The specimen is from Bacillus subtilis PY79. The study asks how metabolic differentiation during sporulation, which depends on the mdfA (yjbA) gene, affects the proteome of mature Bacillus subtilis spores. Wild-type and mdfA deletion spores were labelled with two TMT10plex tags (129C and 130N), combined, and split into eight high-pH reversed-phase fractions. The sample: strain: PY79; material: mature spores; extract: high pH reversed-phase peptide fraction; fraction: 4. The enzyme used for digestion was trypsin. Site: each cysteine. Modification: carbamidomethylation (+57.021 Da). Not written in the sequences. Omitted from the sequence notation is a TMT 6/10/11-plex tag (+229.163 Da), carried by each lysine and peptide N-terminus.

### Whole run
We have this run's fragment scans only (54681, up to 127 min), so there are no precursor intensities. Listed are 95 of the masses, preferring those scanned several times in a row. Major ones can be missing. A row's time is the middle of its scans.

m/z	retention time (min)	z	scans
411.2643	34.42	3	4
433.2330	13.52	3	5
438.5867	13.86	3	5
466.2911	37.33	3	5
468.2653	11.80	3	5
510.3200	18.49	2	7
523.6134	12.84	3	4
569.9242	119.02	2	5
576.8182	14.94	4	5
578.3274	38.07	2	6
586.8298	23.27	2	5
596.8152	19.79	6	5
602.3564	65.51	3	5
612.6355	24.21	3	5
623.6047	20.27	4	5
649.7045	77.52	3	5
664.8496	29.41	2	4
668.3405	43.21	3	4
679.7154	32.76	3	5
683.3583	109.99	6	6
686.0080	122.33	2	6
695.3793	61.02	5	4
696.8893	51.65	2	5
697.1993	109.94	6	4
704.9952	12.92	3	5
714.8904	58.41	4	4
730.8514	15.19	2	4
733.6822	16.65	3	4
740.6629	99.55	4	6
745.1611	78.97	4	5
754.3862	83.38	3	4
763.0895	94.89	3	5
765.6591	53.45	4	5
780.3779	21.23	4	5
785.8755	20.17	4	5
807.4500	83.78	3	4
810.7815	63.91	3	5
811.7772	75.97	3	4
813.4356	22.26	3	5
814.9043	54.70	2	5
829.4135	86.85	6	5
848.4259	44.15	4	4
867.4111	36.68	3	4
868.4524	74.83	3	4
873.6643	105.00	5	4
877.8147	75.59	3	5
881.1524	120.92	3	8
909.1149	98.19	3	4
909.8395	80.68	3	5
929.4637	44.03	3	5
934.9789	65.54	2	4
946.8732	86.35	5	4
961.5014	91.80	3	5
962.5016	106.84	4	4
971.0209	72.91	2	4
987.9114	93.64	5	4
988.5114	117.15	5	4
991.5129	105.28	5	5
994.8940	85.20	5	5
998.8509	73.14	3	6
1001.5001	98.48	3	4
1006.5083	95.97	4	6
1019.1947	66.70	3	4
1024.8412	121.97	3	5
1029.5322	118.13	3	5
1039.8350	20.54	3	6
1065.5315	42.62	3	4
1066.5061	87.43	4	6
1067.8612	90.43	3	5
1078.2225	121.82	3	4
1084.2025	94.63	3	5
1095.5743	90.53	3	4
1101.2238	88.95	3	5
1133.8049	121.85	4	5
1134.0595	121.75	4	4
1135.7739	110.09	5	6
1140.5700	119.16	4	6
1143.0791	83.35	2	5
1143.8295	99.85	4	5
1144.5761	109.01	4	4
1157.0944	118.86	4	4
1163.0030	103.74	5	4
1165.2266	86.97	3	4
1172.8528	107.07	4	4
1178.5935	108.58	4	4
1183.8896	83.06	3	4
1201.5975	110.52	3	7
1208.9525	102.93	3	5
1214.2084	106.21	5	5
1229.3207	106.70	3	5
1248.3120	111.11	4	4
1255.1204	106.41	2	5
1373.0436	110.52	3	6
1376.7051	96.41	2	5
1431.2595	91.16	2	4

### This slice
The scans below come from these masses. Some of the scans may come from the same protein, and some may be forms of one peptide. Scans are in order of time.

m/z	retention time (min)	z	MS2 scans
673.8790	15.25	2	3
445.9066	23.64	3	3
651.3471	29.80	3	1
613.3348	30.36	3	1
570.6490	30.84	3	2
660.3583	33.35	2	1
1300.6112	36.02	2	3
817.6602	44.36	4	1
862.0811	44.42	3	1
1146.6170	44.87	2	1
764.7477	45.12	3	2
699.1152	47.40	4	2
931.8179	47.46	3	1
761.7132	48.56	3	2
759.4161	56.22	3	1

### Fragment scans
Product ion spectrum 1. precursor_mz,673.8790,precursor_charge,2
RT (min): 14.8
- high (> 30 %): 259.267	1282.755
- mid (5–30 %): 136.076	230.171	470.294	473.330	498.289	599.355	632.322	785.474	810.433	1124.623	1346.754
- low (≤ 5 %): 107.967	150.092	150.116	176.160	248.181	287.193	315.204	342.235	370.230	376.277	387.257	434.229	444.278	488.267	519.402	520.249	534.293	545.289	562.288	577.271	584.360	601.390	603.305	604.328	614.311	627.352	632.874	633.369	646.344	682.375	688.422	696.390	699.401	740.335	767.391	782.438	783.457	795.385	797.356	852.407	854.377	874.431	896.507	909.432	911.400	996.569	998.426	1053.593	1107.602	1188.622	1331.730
Labelled peaks:
| m/z | ion |
|---|---|
| 376.277 | y(1) |
| 473.330 | y(2) |
| 601.390 | y(3) |
| 688.422 | y(4) |
| 785.474 | y(5) |
| 287.193 | b(1) |
| 434.229 | b(2) |
| 562.288 | b(3) |
| 874.431 | b(6) |
| 584.360 | y(3)-NH3 |
| 896.507 | y(6)-NH3 |
| 996.569 | y(7)-CH4SO |
| 370.230 | b(2)-CH4SO |
| 498.289 | b(3)-CH4SO |
| 682.375 | b(5)-CH4SO |
| 810.433 | b(6)-CH4SO |
| 534.293 | a(3) |
| 1346.754 | parent |
| 230.171 | intact tag |
Top candidate: GM(ox)QPSQPK
Est. probability: 90%

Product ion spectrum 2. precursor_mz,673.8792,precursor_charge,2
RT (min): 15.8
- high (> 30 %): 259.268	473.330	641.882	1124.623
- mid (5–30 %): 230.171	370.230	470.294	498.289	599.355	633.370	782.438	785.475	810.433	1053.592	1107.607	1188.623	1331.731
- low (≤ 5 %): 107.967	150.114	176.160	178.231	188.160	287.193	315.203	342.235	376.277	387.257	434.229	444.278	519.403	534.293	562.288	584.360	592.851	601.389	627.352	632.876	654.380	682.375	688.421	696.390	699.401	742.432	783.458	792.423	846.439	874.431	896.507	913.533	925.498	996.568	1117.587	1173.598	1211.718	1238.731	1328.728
The same precursor as scan 1. The peaks in common include that scan's b(2), b(3), b(6), y(1), y(2), y(3), y(4) and y(5).
Labelled peaks:
| m/z | ion |
|---|---|
| 376.277 | y(1) |
| 473.330 | y(2) |
| 601.389 | y(3) |
| 688.421 | y(4) |
| 785.475 | y(5) |
| 913.533 | y(6) |
| 287.193 | b(1) |
| 434.229 | b(2) |
| 562.288 | b(3) |
| 874.431 | b(6) |
| 584.360 | y(3)-NH3 |
| 896.507 | y(6)-NH3 |
| 996.568 | y(7)-CH4SO |
| 370.230 | b(2)-CH4SO |
| 498.289 | b(3)-CH4SO |
| 682.375 | b(5)-CH4SO |
| 810.433 | b(6)-CH4SO |
| 534.293 | a(3) |
| 846.439 | a(6) |
| 641.882 | parent-CH4SO++ |
| 230.171 | intact tag |
Top candidate: GM(ox)QPSQPK
Est. probability: 99%

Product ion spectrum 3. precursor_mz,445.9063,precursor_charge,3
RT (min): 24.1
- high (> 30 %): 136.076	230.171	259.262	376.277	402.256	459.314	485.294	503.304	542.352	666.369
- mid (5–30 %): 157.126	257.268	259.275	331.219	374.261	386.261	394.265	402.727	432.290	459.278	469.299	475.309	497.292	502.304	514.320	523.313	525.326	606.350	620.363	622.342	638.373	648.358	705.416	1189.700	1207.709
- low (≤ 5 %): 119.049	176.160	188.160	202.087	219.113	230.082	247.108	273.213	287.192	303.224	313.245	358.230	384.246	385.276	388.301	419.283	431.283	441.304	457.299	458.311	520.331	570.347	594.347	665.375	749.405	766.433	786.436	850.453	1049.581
Labelled peaks:
| m/z | ion |
|---|---|
| 376.277 | y(1) |
| 523.313 | y(2) |
| 331.219 | b(1) |
| 402.256 | b(2) |
| 503.304 | b(3) |
| 666.369 | b(4) |
| 459.314 | y(2)-CH4SO |
| 606.350 | y(3)-CH4SO |
| 384.246 | b(2)-H2O |
| 485.294 | b(3)-H2O |
| 648.358 | b(4)-H2O |
| 749.405 | b(5)-CH4SO |
| 303.224 | a(1) |
| 374.261 | a(2) |
| 475.309 | a(3) |
| 638.373 | a(4) |
| 136.076 | Y immonium |
| 230.171 | intact tag |
Top candidate: TATYM(ox)M(ox)K
Est. probability: 99%

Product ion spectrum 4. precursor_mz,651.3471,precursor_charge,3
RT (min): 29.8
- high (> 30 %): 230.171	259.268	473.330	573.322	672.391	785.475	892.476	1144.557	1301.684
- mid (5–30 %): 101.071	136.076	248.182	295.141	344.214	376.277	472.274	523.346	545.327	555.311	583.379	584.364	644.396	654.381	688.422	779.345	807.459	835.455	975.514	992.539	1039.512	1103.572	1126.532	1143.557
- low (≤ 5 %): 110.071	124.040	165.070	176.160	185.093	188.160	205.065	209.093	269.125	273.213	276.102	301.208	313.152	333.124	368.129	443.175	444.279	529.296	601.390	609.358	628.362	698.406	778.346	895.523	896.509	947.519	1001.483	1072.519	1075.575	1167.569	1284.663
Relative to scan 2, this peptide measures about 605.28 Da heavier. Shared peaks include that scan's y(1), y(2), y(3), y(4) and y(5). Moved by the same mass: that scan's b(1) to 892.476 (b(6) here), b(2) to 1039.512 (b(7) here), b(3) to 1167.569 (b(8) here).
Labelled peaks:
| m/z | ion |
|---|---|
| 376.277 | y(1) |
| 473.330 | y(2) |
| 601.390 | y(3) |
| 688.422 | y(4) |
| 785.475 | y(5) |
| 344.214 | b(1) |
| 472.274 | b(2) |
| 573.322 | b(3) |
| 672.391 | b(4) |
| 835.455 | b(5) |
| 892.476 | b(6) |
| 1039.512 | b(7) |
| 1167.569 | b(8) |
| 583.379 | y(3)-H2O |
| 584.364 | y(3)-NH3 |
| 895.523 | y(6)-H2O |
| 896.509 | y(6)-NH3 |
| 555.311 | b(3)-H2O |
| 654.381 | b(4)-H2O |
| 975.514 | b(7)-CH4SO |
| 1103.572 | b(8)-CH4SO |
| 444.279 | a(2) |
| 545.327 | a(3) |
| 644.396 | a(4) |
| 807.459 | a(5) |
| 185.093 | int(PS) |
| 205.065 | int(GM(ox)) |
| 276.102 | int(M(ox)Q) |
| 295.141 | int(QPS-H2O) |
| 313.152 | int(QPS) |
| 333.124 | int(GM(ox)Q) |
| 368.129 | int(YGM(ox)) |
| 101.071 | Q immonium |
| 136.076 | Y immonium |
| 230.171 | intact tag |
Top candidate: NQTVYGM(ox)QPSQPK
Est. probability: 99%

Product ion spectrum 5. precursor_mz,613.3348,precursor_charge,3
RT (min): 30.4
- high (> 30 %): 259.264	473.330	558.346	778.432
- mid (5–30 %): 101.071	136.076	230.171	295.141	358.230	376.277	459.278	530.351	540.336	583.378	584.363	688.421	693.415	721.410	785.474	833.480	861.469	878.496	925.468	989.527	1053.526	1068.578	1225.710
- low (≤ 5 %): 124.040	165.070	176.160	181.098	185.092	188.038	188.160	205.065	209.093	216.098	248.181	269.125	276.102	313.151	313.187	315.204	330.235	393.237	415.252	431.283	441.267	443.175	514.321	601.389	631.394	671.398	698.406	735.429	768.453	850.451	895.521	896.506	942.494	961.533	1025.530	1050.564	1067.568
Relative to scan 4, the neutral mass is about 114.04 Da lighter. Shared peaks include scan 4's y(1), y(2), y(3), y(4) and y(5). Shifted by that mass: scan 4's b(2) to 358.230 (b(1) here), b(3) to 459.278 (b(2) here), b(4) to 558.346 (b(3) here), b(5) to 721.410 (b(4) here), b(6) to 778.432 (b(5) here).
Labelled peaks:
| m/z | ion |
|---|---|
| 376.277 | y(1) |
| 473.330 | y(2) |
| 601.389 | y(3) |
| 688.421 | y(4) |
| 785.474 | y(5) |
| 393.237 | y(5)++ |
| 358.230 | b(1) |
| 459.278 | b(2) |
| 558.346 | b(3) |
| 721.410 | b(4) |
| 778.432 | b(5) |
| 925.468 | b(6) |
| 1053.526 | b(7) |
| 583.378 | y(3)-H2O |
| 584.363 | y(3)-NH3 |
| 671.398 | y(4)-NH3 |
| 768.453 | y(5)-NH3 |
| 895.521 | y(6)-H2O |
| 896.506 | y(6)-NH3 |
| 441.267 | b(2)-H2O |
| 540.336 | b(3)-H2O |
| 861.469 | b(6)-CH4SO |
| 989.527 | b(7)-CH4SO |
| 330.235 | a(1) |
| 431.283 | a(2) |
| 530.351 | a(3) |
| 693.415 | a(4) |
| 1025.530 | a(7) |
| 185.092 | int(PS) |
| 205.065 | int(GM(ox)) |
| 216.098 | int(SQ) |
| 276.102 | int(M(ox)Q) |
| 295.141 | int(QPS-H2O) |
| 313.151 | int(QPS) |
| 101.071 | Q immonium |
| 136.076 | Y immonium |
| 230.171 | intact tag |
Top candidate: QTVYGM(ox)QPSQPK
Est. probability: 99%

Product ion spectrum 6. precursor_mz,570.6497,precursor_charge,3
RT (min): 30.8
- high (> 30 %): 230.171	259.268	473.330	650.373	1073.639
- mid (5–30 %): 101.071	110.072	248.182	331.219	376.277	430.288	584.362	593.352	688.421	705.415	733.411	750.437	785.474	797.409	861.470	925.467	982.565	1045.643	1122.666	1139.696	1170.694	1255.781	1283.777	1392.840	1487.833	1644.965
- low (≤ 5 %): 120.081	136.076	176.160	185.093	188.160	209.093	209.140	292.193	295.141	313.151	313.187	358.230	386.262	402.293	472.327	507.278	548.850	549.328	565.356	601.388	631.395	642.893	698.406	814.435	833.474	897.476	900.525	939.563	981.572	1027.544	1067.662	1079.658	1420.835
Against scan 5, this peptide measures about 128.06 Da lighter. Recurring here: scan 5's y(1), y(2), y(3), y(4) and y(5). Shifted by that mass: that scan's b(2) to 331.219 (b(1) here), b(3) to 430.288 (b(2) here), b(4) to 593.352 (b(3) here), b(5) to 650.373 (b(4) here), b(6) to 797.409 (b(5) here).
Labelled peaks:
| m/z | ion |
|---|---|
| 376.277 | y(1) |
| 473.330 | y(2) |
| 601.388 | y(3) |
| 688.421 | y(4) |
| 785.474 | y(5) |
| 331.219 | b(1) |
| 430.288 | b(2) |
| 593.352 | b(3) |
| 650.373 | b(4) |
| 797.409 | b(5) |
| 925.467 | b(6) |
| 584.362 | y(3)-NH3 |
| 733.411 | b(5)-CH4SO |
| 861.470 | b(6)-CH4SO |
| 402.293 | a(2) |
| 565.356 | a(3) |
| 897.476 | a(6) |
| 295.141 | int(QPS-H2O) |
| 313.151 | int(QPS) |
| 101.071 | Q immonium |
| 136.076 | Y immonium |
| 230.171 | intact tag |
Top candidate: TVYGM(ox)QPSQPK
Est. probability: 99%

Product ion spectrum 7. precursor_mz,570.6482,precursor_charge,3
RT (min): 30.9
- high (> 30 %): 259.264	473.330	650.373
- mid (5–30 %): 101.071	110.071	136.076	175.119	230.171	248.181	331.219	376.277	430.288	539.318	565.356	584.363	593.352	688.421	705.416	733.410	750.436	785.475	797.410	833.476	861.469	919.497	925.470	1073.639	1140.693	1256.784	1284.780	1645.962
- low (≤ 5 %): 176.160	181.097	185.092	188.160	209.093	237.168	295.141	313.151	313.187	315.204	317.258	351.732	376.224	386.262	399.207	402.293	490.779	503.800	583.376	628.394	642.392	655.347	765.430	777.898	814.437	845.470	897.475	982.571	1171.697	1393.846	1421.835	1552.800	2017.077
Same precursor as scan 6 and at about the same time. Recurring here: scan 6's b(3), b(4), b(5), b(6), y(1), y(2), y(4) and y(5).
Labelled peaks:
| m/z | ion |
|---|---|
| 376.277 | y(1) |
| 473.330 | y(2) |
| 237.168 | y(2)++ |
| 688.421 | y(4) |
| 785.475 | y(5) |
| 331.219 | b(1) |
| 430.288 | b(2) |
| 593.352 | b(3) |
| 650.373 | b(4) |
| 797.410 | b(5) |
| 925.470 | b(6) |
| 583.376 | y(3)-H2O |
| 584.363 | y(3)-NH3 |
| 733.410 | b(5)-CH4SO |
| 861.469 | b(6)-CH4SO |
| 402.293 | a(2) |
| 565.356 | a(3) |
| 897.475 | a(6) |
| 295.141 | int(QPS-H2O) |
| 313.151 | int(QPS) |
| 101.071 | Q immonium |
| 136.076 | Y immonium |
| 230.171 | intact tag |
Top candidate: TVYGM(ox)QPSQPK
Est. probability: 99%

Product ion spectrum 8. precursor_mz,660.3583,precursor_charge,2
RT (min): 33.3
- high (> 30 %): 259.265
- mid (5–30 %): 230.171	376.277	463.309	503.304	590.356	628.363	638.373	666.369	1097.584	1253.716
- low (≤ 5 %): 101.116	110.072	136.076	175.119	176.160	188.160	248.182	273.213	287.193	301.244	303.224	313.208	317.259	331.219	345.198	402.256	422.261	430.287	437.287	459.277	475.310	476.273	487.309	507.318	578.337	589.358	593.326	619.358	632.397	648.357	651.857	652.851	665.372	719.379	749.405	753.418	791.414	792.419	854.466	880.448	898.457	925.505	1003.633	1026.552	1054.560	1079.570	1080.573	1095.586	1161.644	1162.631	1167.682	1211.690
Compared with scan 3, this peptide measures about 16.00 Da lighter. Recurring here: scan 3's b(1), b(2), b(3), b(4) and y(1). Moved by the same mass: scan 3's y(2) to 507.318.
Labelled peaks:
| m/z | ion |
|---|---|
| 376.277 | y(1) |
| 507.318 | y(2) |
| 331.219 | b(1) |
| 402.256 | b(2) |
| 503.304 | b(3) |
| 666.369 | b(4) |
| 590.356 | y(3)-CH4SO |
| 753.418 | y(4)-CH4SO |
| 854.466 | y(5)-CH4SO |
| 925.505 | y(6)-CH4SO |
| 648.357 | b(4)-H2O |
| 749.405 | b(5)-CH4SO |
| 880.448 | b(6)-CH4SO |
| 303.224 | a(1) |
| 475.310 | a(3) |
| 638.373 | a(4) |
| 628.363 | parent-CH4SO++ |
| 136.076 | Y immonium |
| 230.171 | intact tag |
Top candidate: TATYM(ox)MK
Est. probability: 90%

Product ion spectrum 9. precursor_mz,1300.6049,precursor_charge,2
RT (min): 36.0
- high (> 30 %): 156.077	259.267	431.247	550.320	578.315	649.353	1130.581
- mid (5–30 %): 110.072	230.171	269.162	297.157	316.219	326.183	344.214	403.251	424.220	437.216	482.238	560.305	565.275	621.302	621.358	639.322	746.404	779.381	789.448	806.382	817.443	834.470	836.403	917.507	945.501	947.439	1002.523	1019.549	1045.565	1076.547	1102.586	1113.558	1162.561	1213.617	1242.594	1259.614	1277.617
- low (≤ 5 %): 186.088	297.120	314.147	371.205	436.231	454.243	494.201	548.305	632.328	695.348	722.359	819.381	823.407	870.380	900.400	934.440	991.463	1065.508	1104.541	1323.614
Labelled peaks:
| m/z | ion |
|---|---|
| 156.077 | y(1) |
| 269.162 | y(2) |
| 326.183 | y(3) |
| 454.243 | y(4) |
| 639.322 | y(6) |
| 900.400 | y(9) |
| 1323.614 | y(13) |
| 344.214 | b(1) |
| 431.247 | b(2) |
| 578.315 | b(3) |
| 649.353 | b(4) |
| 746.404 | b(5) |
| 817.443 | b(6) |
| 945.501 | b(7) |
| 1002.523 | b(8) |
| 1130.581 | b(9) |
| 1277.617 | b(10) |
| 436.231 | y(4)-H2O |
| 437.216 | y(4)-NH3 |
| 565.275 | y(5)-NH3 |
| 722.359 | y(7)-CH4SO |
| 779.381 | y(8)-CH4SO |
| 836.403 | y(9)-CH4SO |
| 1065.508 | y(11)-CH4SO |
| 1162.561 | y(12)-CH4SO |
| 560.305 | b(3)-H2O |
| 632.328 | b(4)-NH3 |
| 1113.558 | b(9)-NH3 |
| 1213.617 | b(10)-CH4SO |
| 1259.614 | b(10)-H2O |
| 316.219 | a(1) |
| 403.251 | a(2) |
| 550.320 | a(3) |
| 621.358 | a(4) |
| 789.448 | a(6) |
| 917.507 | a(7) |
| 1102.586 | a(9) |
| 186.088 | int(QG) |
| 297.157 | int(PAQ) |
| 314.147 | int(QGQ) |
| 424.220 | int(PPTQ) |
| 482.238 | int(PAQGQ) |
| 110.072 | H immonium |
| 230.171 | intact tag |
Top candidate: NSFAPAQGQM(ox)PPTQGGM(ox)GQQGLH
Est. probability: 90%

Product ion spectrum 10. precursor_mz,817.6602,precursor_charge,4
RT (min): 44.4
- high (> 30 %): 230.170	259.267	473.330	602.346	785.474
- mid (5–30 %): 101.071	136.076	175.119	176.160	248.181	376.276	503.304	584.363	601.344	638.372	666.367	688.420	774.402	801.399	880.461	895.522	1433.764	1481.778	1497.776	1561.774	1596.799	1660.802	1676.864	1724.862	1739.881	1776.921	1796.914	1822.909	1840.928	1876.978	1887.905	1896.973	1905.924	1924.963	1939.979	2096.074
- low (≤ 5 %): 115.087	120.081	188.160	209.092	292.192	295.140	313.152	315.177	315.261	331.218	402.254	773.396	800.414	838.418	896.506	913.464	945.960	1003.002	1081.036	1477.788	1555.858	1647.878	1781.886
Compared with scan 4, the neutral mass is about 1315.59 Da heavier. Recurring here: that scan's y(1), y(2), y(4) and y(5).
Labelled peaks:
| m/z | ion |
|---|---|
| 376.276 | y(1) |
| 473.330 | y(2) |
| 688.420 | y(4) |
| 785.474 | y(5) |
| 331.218 | b(1) |
| 402.254 | b(2) |
| 503.304 | b(3) |
| 666.367 | b(4) |
| 1561.774 | b(9) |
| 584.363 | y(3)-NH3 |
| 895.522 | y(6)-H2O |
| 896.506 | y(6)-NH3 |
| 1497.776 | b(9)-CH4SO |
| 1739.881 | b(11)-CH4SO |
| 1840.928 | b(12)-CH4SO |
| 1887.905 | b(12)-NH3 |
| 1939.979 | b(13)-CH4SO |
| 638.372 | a(4) |
| 295.140 | int(QPS-H2O) |
| 313.152 | int(QPS) |
| 101.071 | Q immonium |
| 136.076 | Y immonium |
| 230.170 | intact tag |
Top candidate: TATYM(ox)M(ox)KEDNQTVYGMQPSQPK
Est. probability: 80%
Also possible: TATYM(ox)MKEDNQTVYGM(ox)QPSQPK, 5%
The doubt is over which residue is modified.

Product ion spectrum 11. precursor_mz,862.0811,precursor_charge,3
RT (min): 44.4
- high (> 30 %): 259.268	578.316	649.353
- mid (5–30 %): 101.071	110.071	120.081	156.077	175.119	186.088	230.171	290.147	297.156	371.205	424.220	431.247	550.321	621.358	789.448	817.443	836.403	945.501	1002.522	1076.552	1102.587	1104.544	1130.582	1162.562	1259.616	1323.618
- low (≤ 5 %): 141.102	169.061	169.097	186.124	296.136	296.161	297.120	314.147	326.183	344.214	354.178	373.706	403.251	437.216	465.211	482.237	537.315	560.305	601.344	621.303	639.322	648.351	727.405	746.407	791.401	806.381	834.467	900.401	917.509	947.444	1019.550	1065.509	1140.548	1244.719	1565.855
Compared with scan 9, this peptide measures about 15.97 Da lighter. Shared peaks include that scan's b(7), b(8), b(9), y(1), y(3), y(6), y(9) and y(13).
Labelled peaks:
| m/z | ion |
|---|---|
| 156.077 | y(1) |
| 326.183 | y(3) |
| 639.322 | y(6) |
| 900.401 | y(9) |
| 1323.618 | y(13) |
| 344.214 | b(1) |
| 431.247 | b(2) |
| 578.316 | b(3) |
| 649.353 | b(4) |
| 746.407 | b(5) |
| 817.443 | b(6) |
| 945.501 | b(7) |
| 1002.522 | b(8) |
| 1130.582 | b(9) |
| 437.216 | y(4)-NH3 |
| 836.403 | y(9)-CH4SO |
| 1065.509 | y(11)-CH4SO |
| 1162.562 | y(12)-CH4SO |
| 1259.616 | y(13)-CH4SO |
| 560.305 | b(3)-H2O |
| 403.251 | a(2) |
| 550.321 | a(3) |
| 621.358 | a(4) |
| 789.448 | a(6) |
| 917.509 | a(7) |
| 1102.587 | a(9) |
| 141.102 | int(AP-CO) |
| 169.097 | int(AP) |
| 186.088 | int(QG) |
| 296.161 | int(PPT) |
| 297.156 | int(PAQ) |
| 314.147 | int(QGQ) |
| 354.178 | int(PAQG) |
| 424.220 | int(PPTQ) |
| 482.237 | int(PAQGQ) |
| 101.071 | Q immonium |
| 110.071 | H immonium |
| 120.081 | F immonium |
| 230.171 | intact tag |
Top candidate: NSFAPAQGQMPPTQGGM(ox)GQQGLH
Est. probability: 99%

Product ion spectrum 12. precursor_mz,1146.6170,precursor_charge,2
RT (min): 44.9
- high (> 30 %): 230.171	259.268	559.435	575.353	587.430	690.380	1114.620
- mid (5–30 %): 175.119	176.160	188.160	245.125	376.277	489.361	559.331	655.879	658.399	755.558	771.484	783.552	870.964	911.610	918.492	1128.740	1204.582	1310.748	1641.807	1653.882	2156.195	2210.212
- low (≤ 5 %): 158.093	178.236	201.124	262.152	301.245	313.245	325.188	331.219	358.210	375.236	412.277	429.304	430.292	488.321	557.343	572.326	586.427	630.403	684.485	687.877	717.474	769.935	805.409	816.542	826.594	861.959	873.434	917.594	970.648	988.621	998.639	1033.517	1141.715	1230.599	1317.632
Labelled peaks:
| m/z | ion |
|---|---|
| 175.119 | y(1) |
| 262.152 | y(2) |
| 375.236 | y(3) |
| 488.321 | y(4) |
| 575.353 | y(5) |
| 690.380 | y(6) |
| 805.409 | y(7) |
| 918.492 | y(8) |
| 1033.517 | y(9) |
| 587.430 | b(1) |
| 684.485 | b(2) |
| 783.552 | b(3) |
| 911.610 | b(4) |
| 998.639 | b(5) |
| 687.877 | b(8)++ |
| 158.093 | y(1)-NH3 |
| 245.125 | y(2)-NH3 |
| 358.210 | y(3)-NH3 |
| 557.343 | y(5)-H2O |
| 1230.599 | y(11)-CH4SO |
| 1317.632 | y(12)-CH4SO |
| 1641.807 | y(15)-CH4SO |
| 1310.748 | b(8)-CH4SO |
| 1653.882 | b(11)-CH4SO |
| 559.435 | a(1) |
| 755.558 | a(3) |
| 970.648 | a(5) |
| 1114.620 | parent-CH4SO++ |
| 325.188 | int(PVQ) |
| 230.171 | intact tag |
Top candidate: KPVQSM(ox)NDIDDSIISR
Est. probability: 99%

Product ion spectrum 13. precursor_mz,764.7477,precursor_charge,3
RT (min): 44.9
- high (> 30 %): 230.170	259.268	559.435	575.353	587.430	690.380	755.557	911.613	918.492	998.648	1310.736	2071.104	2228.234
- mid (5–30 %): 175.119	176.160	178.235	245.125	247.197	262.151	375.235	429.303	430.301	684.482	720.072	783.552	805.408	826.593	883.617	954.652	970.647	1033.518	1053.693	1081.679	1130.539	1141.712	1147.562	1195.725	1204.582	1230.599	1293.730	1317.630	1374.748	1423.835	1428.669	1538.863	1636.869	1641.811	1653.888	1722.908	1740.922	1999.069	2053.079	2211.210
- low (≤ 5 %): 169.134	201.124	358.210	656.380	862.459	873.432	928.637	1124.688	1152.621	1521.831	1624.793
The same neutral mass as scan 12, at another charge and at about the same time. Shared peaks include scan 12's y(1), y(2), y(3), y(5), y(6), y(7), y(8) and y(9).
Labelled peaks:
| m/z | ion |
|---|---|
| 175.119 | y(1) |
| 262.151 | y(2) |
| 375.235 | y(3) |
| 575.353 | y(5) |
| 690.380 | y(6) |
| 805.408 | y(7) |
| 918.492 | y(8) |
| 1033.518 | y(9) |
| 1147.562 | y(10) |
| 587.430 | b(1) |
| 684.482 | b(2) |
| 783.552 | b(3) |
| 911.613 | b(4) |
| 998.648 | b(5) |
| 1374.748 | b(8) |
| 245.125 | y(2)-NH3 |
| 358.210 | y(3)-NH3 |
| 1130.539 | y(10)-NH3 |
| 1230.599 | y(11)-CH4SO |
| 1317.630 | y(12)-CH4SO |
| 1641.811 | y(15)-CH4SO |
| 1081.679 | b(6)-CH4SO |
| 1195.725 | b(7)-CH4SO |
| 1423.835 | b(9)-CH4SO |
| 1538.863 | b(10)-CH4SO |
| 1653.888 | b(11)-CH4SO |
| 1740.922 | b(12)-CH4SO |
| 559.435 | a(1) |
| 755.557 | a(3) |
| 883.617 | a(4) |
| 970.647 | a(5) |
| 201.124 | int(SI) |
| 230.170 | intact tag |
Top candidate: KPVQSM(ox)NDIDDSIISR
Est. probability: 99%

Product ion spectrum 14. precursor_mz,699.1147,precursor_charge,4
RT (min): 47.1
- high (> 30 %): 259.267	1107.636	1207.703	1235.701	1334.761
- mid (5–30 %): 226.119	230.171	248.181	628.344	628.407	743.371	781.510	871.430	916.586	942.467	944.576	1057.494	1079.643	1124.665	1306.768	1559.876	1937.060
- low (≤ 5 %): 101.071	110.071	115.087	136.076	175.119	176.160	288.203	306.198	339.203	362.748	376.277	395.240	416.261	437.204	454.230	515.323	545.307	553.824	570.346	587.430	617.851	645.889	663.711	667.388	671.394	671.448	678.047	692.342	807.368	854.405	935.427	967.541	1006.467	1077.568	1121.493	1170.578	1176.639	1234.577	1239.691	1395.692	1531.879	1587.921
Labelled peaks:
| m/z | ion |
|---|---|
| 175.119 | y(1) |
| 288.203 | y(2) |
| 416.261 | y(3) |
| 545.307 | y(4) |
| 692.342 | y(5) |
| 807.368 | y(6) |
| 935.427 | y(7) |
| 1006.467 | y(8) |
| 1121.493 | y(9) |
| 1234.577 | y(10) |
| 587.430 | b(1) |
| 362.748 | b(2)++ |
| 781.510 | b(3) |
| 944.576 | b(4) |
| 1107.636 | b(5) |
| 1235.701 | b(6) |
| 1334.761 | b(7) |
| 1559.876 | b(9) |
| 628.344 | y(5)-CH4SO |
| 743.371 | y(6)-CH4SO |
| 871.430 | y(7)-CH4SO |
| 942.467 | y(8)-CH4SO |
| 1057.494 | y(9)-CH4SO |
| 1170.578 | y(10)-CH4SO |
| 1395.692 | y(12)-CH4SO |
| 1079.643 | a(5) |
| 1207.703 | a(6) |
| 1306.768 | a(7) |
| 1531.879 | a(9) |
| 226.119 | int(PQ) |
| 339.203 | int(PQL) |
| 454.230 | int(PQLD) |
| 101.071 | Q immonium |
| 110.071 | H immonium |
| 136.076 | Y immonium |
| 230.171 | intact tag |
Top candidate: KHGYYQVPQLDAQDM(ox)EQLR
Est. probability: 99%

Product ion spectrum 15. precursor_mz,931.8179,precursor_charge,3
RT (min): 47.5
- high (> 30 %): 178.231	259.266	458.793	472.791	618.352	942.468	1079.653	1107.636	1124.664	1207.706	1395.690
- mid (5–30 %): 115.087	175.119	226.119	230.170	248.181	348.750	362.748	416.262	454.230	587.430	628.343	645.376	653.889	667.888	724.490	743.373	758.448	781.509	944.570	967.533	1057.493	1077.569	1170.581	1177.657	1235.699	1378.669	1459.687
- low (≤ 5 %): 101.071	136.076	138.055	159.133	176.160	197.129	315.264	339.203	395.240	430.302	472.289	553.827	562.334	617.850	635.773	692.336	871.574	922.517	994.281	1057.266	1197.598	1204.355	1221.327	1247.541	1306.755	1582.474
The same neutral mass as scan 14, in a different charge state and at about the same time. The peaks in common include scan 14's b(2)++, b(3), b(4), b(5), b(6), y(1), y(3) and y(5).
Labelled peaks:
| m/z | ion |
|---|---|
| 175.119 | y(1) |
| 416.262 | y(3) |
| 692.336 | y(5) |
| 1459.687 | y(12) |
| 587.430 | b(1) |
| 724.490 | b(2) |
| 362.748 | b(2)++ |
| 781.509 | b(3) |
| 944.570 | b(4) |
| 472.791 | b(4)++ |
| 1107.636 | b(5) |
| 1235.699 | b(6) |
| 618.352 | b(6)++ |
| 667.888 | b(7)++ |
| 628.343 | y(5)-CH4SO |
| 743.373 | y(6)-CH4SO |
| 942.468 | y(8)-CH4SO |
| 1057.493 | y(9)-CH4SO |
| 1170.581 | y(10)-CH4SO |
| 1395.690 | y(12)-CH4SO |
| 1207.706 | a(6) |
| 339.203 | int(PQL) |
| 454.230 | int(PQLD) |
| 101.071 | Q immonium |
| 136.076 | Y immonium |
| 230.170 | intact tag |
Top candidate: KHGYYQVPQLDAQDM(ox)EQLR
Est. probability: 99%

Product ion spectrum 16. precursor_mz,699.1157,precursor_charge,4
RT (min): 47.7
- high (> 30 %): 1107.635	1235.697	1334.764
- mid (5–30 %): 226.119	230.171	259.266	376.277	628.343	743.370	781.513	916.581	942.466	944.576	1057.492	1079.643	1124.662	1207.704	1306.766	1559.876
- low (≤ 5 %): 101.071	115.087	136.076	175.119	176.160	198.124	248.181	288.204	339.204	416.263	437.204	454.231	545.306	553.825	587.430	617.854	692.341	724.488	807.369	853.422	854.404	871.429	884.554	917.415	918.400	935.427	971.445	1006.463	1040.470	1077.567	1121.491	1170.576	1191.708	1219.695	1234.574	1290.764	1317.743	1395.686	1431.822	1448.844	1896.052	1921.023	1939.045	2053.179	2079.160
Same neutral mass as scan 15, in a different charge state and at about the same time. The peaks in common include scan 15's b(2), b(3), b(4), b(5), b(6), y(1), y(3) and y(5).
Labelled peaks:
| m/z | ion |
|---|---|
| 175.119 | y(1) |
| 288.204 | y(2) |
| 416.263 | y(3) |
| 545.306 | y(4) |
| 692.341 | y(5) |
| 807.369 | y(6) |
| 935.427 | y(7) |
| 1006.463 | y(8) |
| 1121.491 | y(9) |
| 1234.574 | y(10) |
| 587.430 | b(1) |
| 724.488 | b(2) |
| 781.513 | b(3) |
| 944.576 | b(4) |
| 1107.635 | b(5) |
| 1235.697 | b(6) |
| 1334.764 | b(7) |
| 1431.822 | b(8) |
| 1559.876 | b(9) |
| 628.343 | y(5)-CH4SO |
| 743.370 | y(6)-CH4SO |
| 871.429 | y(7)-CH4SO |
| 917.415 | y(7)-H2O |
| 918.400 | y(7)-NH3 |
| 942.466 | y(8)-CH4SO |
| 1057.492 | y(9)-CH4SO |
| 1170.576 | y(10)-CH4SO |
| 1395.686 | y(12)-CH4SO |
| 1317.743 | b(7)-NH3 |
| 916.581 | a(4) |
| 1079.643 | a(5) |
| 1207.704 | a(6) |
| 1306.766 | a(7) |
| 198.124 | int(PQ-CO) |
| 226.119 | int(PQ) |
| 339.204 | int(PQL) |
| 454.231 | int(PQLD) |
| 101.071 | Q immonium |
| 136.076 | Y immonium |
| 230.171 | intact tag |
Top candidate: KHGYYQVPQLDAQDM(ox)EQLR
Est. probability: 99%

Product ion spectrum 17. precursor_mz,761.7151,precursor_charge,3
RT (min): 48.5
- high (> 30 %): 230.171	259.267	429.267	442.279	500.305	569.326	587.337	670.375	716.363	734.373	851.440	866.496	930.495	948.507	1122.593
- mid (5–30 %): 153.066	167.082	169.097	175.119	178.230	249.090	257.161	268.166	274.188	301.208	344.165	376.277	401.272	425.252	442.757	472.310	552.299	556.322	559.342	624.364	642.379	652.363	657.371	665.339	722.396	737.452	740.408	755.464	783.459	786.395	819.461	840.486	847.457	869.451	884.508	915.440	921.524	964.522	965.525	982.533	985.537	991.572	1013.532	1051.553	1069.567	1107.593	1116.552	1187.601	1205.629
Labelled peaks:
| m/z | ion |
|---|---|
| 175.119 | y(1) |
| 274.188 | y(2) |
| 442.279 | y(4) |
| 556.322 | y(5) |
| 657.371 | y(6) |
| 301.208 | b(1) |
| 429.267 | b(2) |
| 500.305 | b(3) |
| 587.337 | b(4) |
| 734.373 | b(5) |
| 847.457 | b(6) |
| 948.507 | b(7) |
| 257.161 | y(2)-NH3 |
| 425.252 | y(4)-NH3 |
| 740.408 | y(7)-CH4SO |
| 786.395 | y(7)-H2O |
| 869.451 | y(8)-CH4SO |
| 915.440 | y(8)-H2O |
| 982.533 | y(9)-CH4SO |
| 1069.567 | y(10)-CH4SO |
| 569.326 | b(4)-H2O |
| 670.375 | b(5)-CH4SO |
| 716.363 | b(5)-H2O |
| 783.459 | b(6)-CH4SO |
| 884.508 | b(7)-CH4SO |
| 930.495 | b(7)-H2O |
| 401.272 | a(2) |
| 472.310 | a(3) |
| 559.342 | a(4) |
| 819.461 | a(6) |
| 169.097 | int(PA) |
| 249.090 | int(M(ox)T) |
| 268.166 | int(PAV) |
| 230.171 | intact tag |
Top candidate: AQASM(ox)LTMASLEM(ox)TNPAVR
Est. probability: 98%

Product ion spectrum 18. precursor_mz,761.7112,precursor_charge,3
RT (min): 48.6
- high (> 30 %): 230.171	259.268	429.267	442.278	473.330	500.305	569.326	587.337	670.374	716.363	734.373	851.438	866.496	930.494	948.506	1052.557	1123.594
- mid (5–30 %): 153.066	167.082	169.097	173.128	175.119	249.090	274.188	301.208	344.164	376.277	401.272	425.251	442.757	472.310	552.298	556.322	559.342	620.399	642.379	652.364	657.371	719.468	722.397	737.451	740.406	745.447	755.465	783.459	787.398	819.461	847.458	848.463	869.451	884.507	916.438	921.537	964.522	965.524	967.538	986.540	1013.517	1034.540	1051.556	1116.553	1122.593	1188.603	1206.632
The same precursor as scan 17 and at about the same time. A modification may sit on another residue here, which would move the fragments between the two sites. Shared peaks include that scan's b(5), b(6), b(7), y(1), y(2), y(4), y(5) and y(6).
Labelled peaks:
| m/z | ion |
|---|---|
| 175.119 | y(1) |
| 274.188 | y(2) |
| 442.278 | y(4) |
| 556.322 | y(5) |
| 657.371 | y(6) |
| 1188.603 | y(11) |
| 301.208 | b(1) |
| 429.267 | b(2) |
| 500.305 | b(3) |
| 587.337 | b(4) |
| 734.373 | b(5) |
| 847.458 | b(6) |
| 948.506 | b(7) |
| 425.251 | y(4)-NH3 |
| 1013.517 | y(9)-NH3 |
| 569.326 | b(4)-H2O |
| 670.374 | b(5)-CH4SO |
| 716.363 | b(5)-H2O |
| 783.459 | b(6)-CH4SO |
| 884.507 | b(7)-CH4SO |
| 930.494 | b(7)-H2O |
| 401.272 | a(2) |
| 472.310 | a(3) |
| 559.342 | a(4) |
| 819.461 | a(6) |
| 169.097 | int(PA) |
| 249.090 | int(TM(ox)) |
| 230.171 | intact tag |
Top candidate: AQASM(ox)LTM(ox)ASLEMTNPAVR
Est. probability: 70%
Also possible: AQASM(ox)LTMASLEM(ox)TNPAVR, 20%
The doubt is over which residue is modified.

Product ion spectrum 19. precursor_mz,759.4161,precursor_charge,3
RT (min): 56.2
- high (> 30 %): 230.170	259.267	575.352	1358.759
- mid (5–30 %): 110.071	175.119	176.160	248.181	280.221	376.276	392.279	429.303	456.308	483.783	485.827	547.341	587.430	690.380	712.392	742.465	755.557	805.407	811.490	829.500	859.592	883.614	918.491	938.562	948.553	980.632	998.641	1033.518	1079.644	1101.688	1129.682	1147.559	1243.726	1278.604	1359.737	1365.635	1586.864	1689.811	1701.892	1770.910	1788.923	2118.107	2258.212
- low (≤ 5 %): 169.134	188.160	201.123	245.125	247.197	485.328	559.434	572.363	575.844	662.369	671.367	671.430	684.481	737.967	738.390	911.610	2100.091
Against scan 12, the neutral mass is about 15.99 Da lighter. Recurring here: that scan's b(4), b(5), y(1), y(5), y(6), y(7), y(8) and y(9).
Labelled peaks:
| m/z | ion |
|---|---|
| 175.119 | y(1) |
| 575.352 | y(5) |
| 690.380 | y(6) |
| 805.407 | y(7) |
| 918.491 | y(8) |
| 1033.518 | y(9) |
| 1147.559 | y(10) |
| 1278.604 | y(11) |
| 1365.635 | y(12) |
| 1689.811 | y(15) |
| 587.430 | b(1) |
| 684.481 | b(2) |
| 392.279 | b(3)++ |
| 911.610 | b(4) |
| 456.308 | b(4)++ |
| 998.641 | b(5) |
| 1129.682 | b(6) |
| 1243.726 | b(7) |
| 1358.759 | b(8) |
| 1586.864 | b(10) |
| 1701.892 | b(11) |
| 1788.923 | b(12) |
| 245.125 | y(2)-NH3 |
| 980.632 | b(5)-H2O |
| 671.367 | b(8)-NH3++ |
| 1770.910 | b(12)-H2O |
| 559.434 | a(1) |
| 755.557 | a(3) |
| 883.614 | a(4) |
| 1101.688 | a(6) |
| 201.123 | int(SI) |
| 230.170 | intact tag |
Top candidate: KPVQSMNDIDDSIISR
Est. probability: 99%

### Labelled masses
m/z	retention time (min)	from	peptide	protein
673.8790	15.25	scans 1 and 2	GM(ox)QPSQPK	yhcQ
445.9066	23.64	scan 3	TATYM(ox)M(ox)K	yhcQ
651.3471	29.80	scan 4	NQTVYGM(ox)QPSQPK	yhcQ
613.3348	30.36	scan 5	QTVYGM(ox)QPSQPK	yhcQ
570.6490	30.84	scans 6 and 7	TVYGM(ox)QPSQPK	yhcQ
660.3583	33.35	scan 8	TATYM(ox)MK	yhcQ
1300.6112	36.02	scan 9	NSFAPAQGQM(ox)PPTQGGM(ox)GQQGLH	yhcQ
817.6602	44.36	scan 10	TATYM(ox)M(ox)KEDNQTVYGMQPSQPK (site uncertain)	yhcQ
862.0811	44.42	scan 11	NSFAPAQGQMPPTQGGM(ox)GQQGLH	yhcQ
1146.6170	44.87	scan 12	KPVQSM(ox)NDIDDSIISR	yhcQ
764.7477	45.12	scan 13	KPVQSM(ox)NDIDDSIISR	yhcQ
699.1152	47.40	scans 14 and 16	KHGYYQVPQLDAQDM(ox)EQLR	yhcQ
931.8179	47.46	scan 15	KHGYYQVPQLDAQDM(ox)EQLR	yhcQ
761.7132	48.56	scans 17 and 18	AQASM(ox)LTMASLEM(ox)TNPAVR	yhcQ
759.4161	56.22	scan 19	KPVQSMNDIDDSIISR	yhcQ

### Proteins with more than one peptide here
- Scans 1, 2, 3, 4, 5, 6, 7, 8, 9, 10, 11, 12, 13, 14, 15, 16, 17, 18 and 19: 10 peptides of Spore coat protein F-like protein YhcQ (yhcQ, P54601). These scans cover residues 90-127, 135-153 and 176-217 of its 217 residues.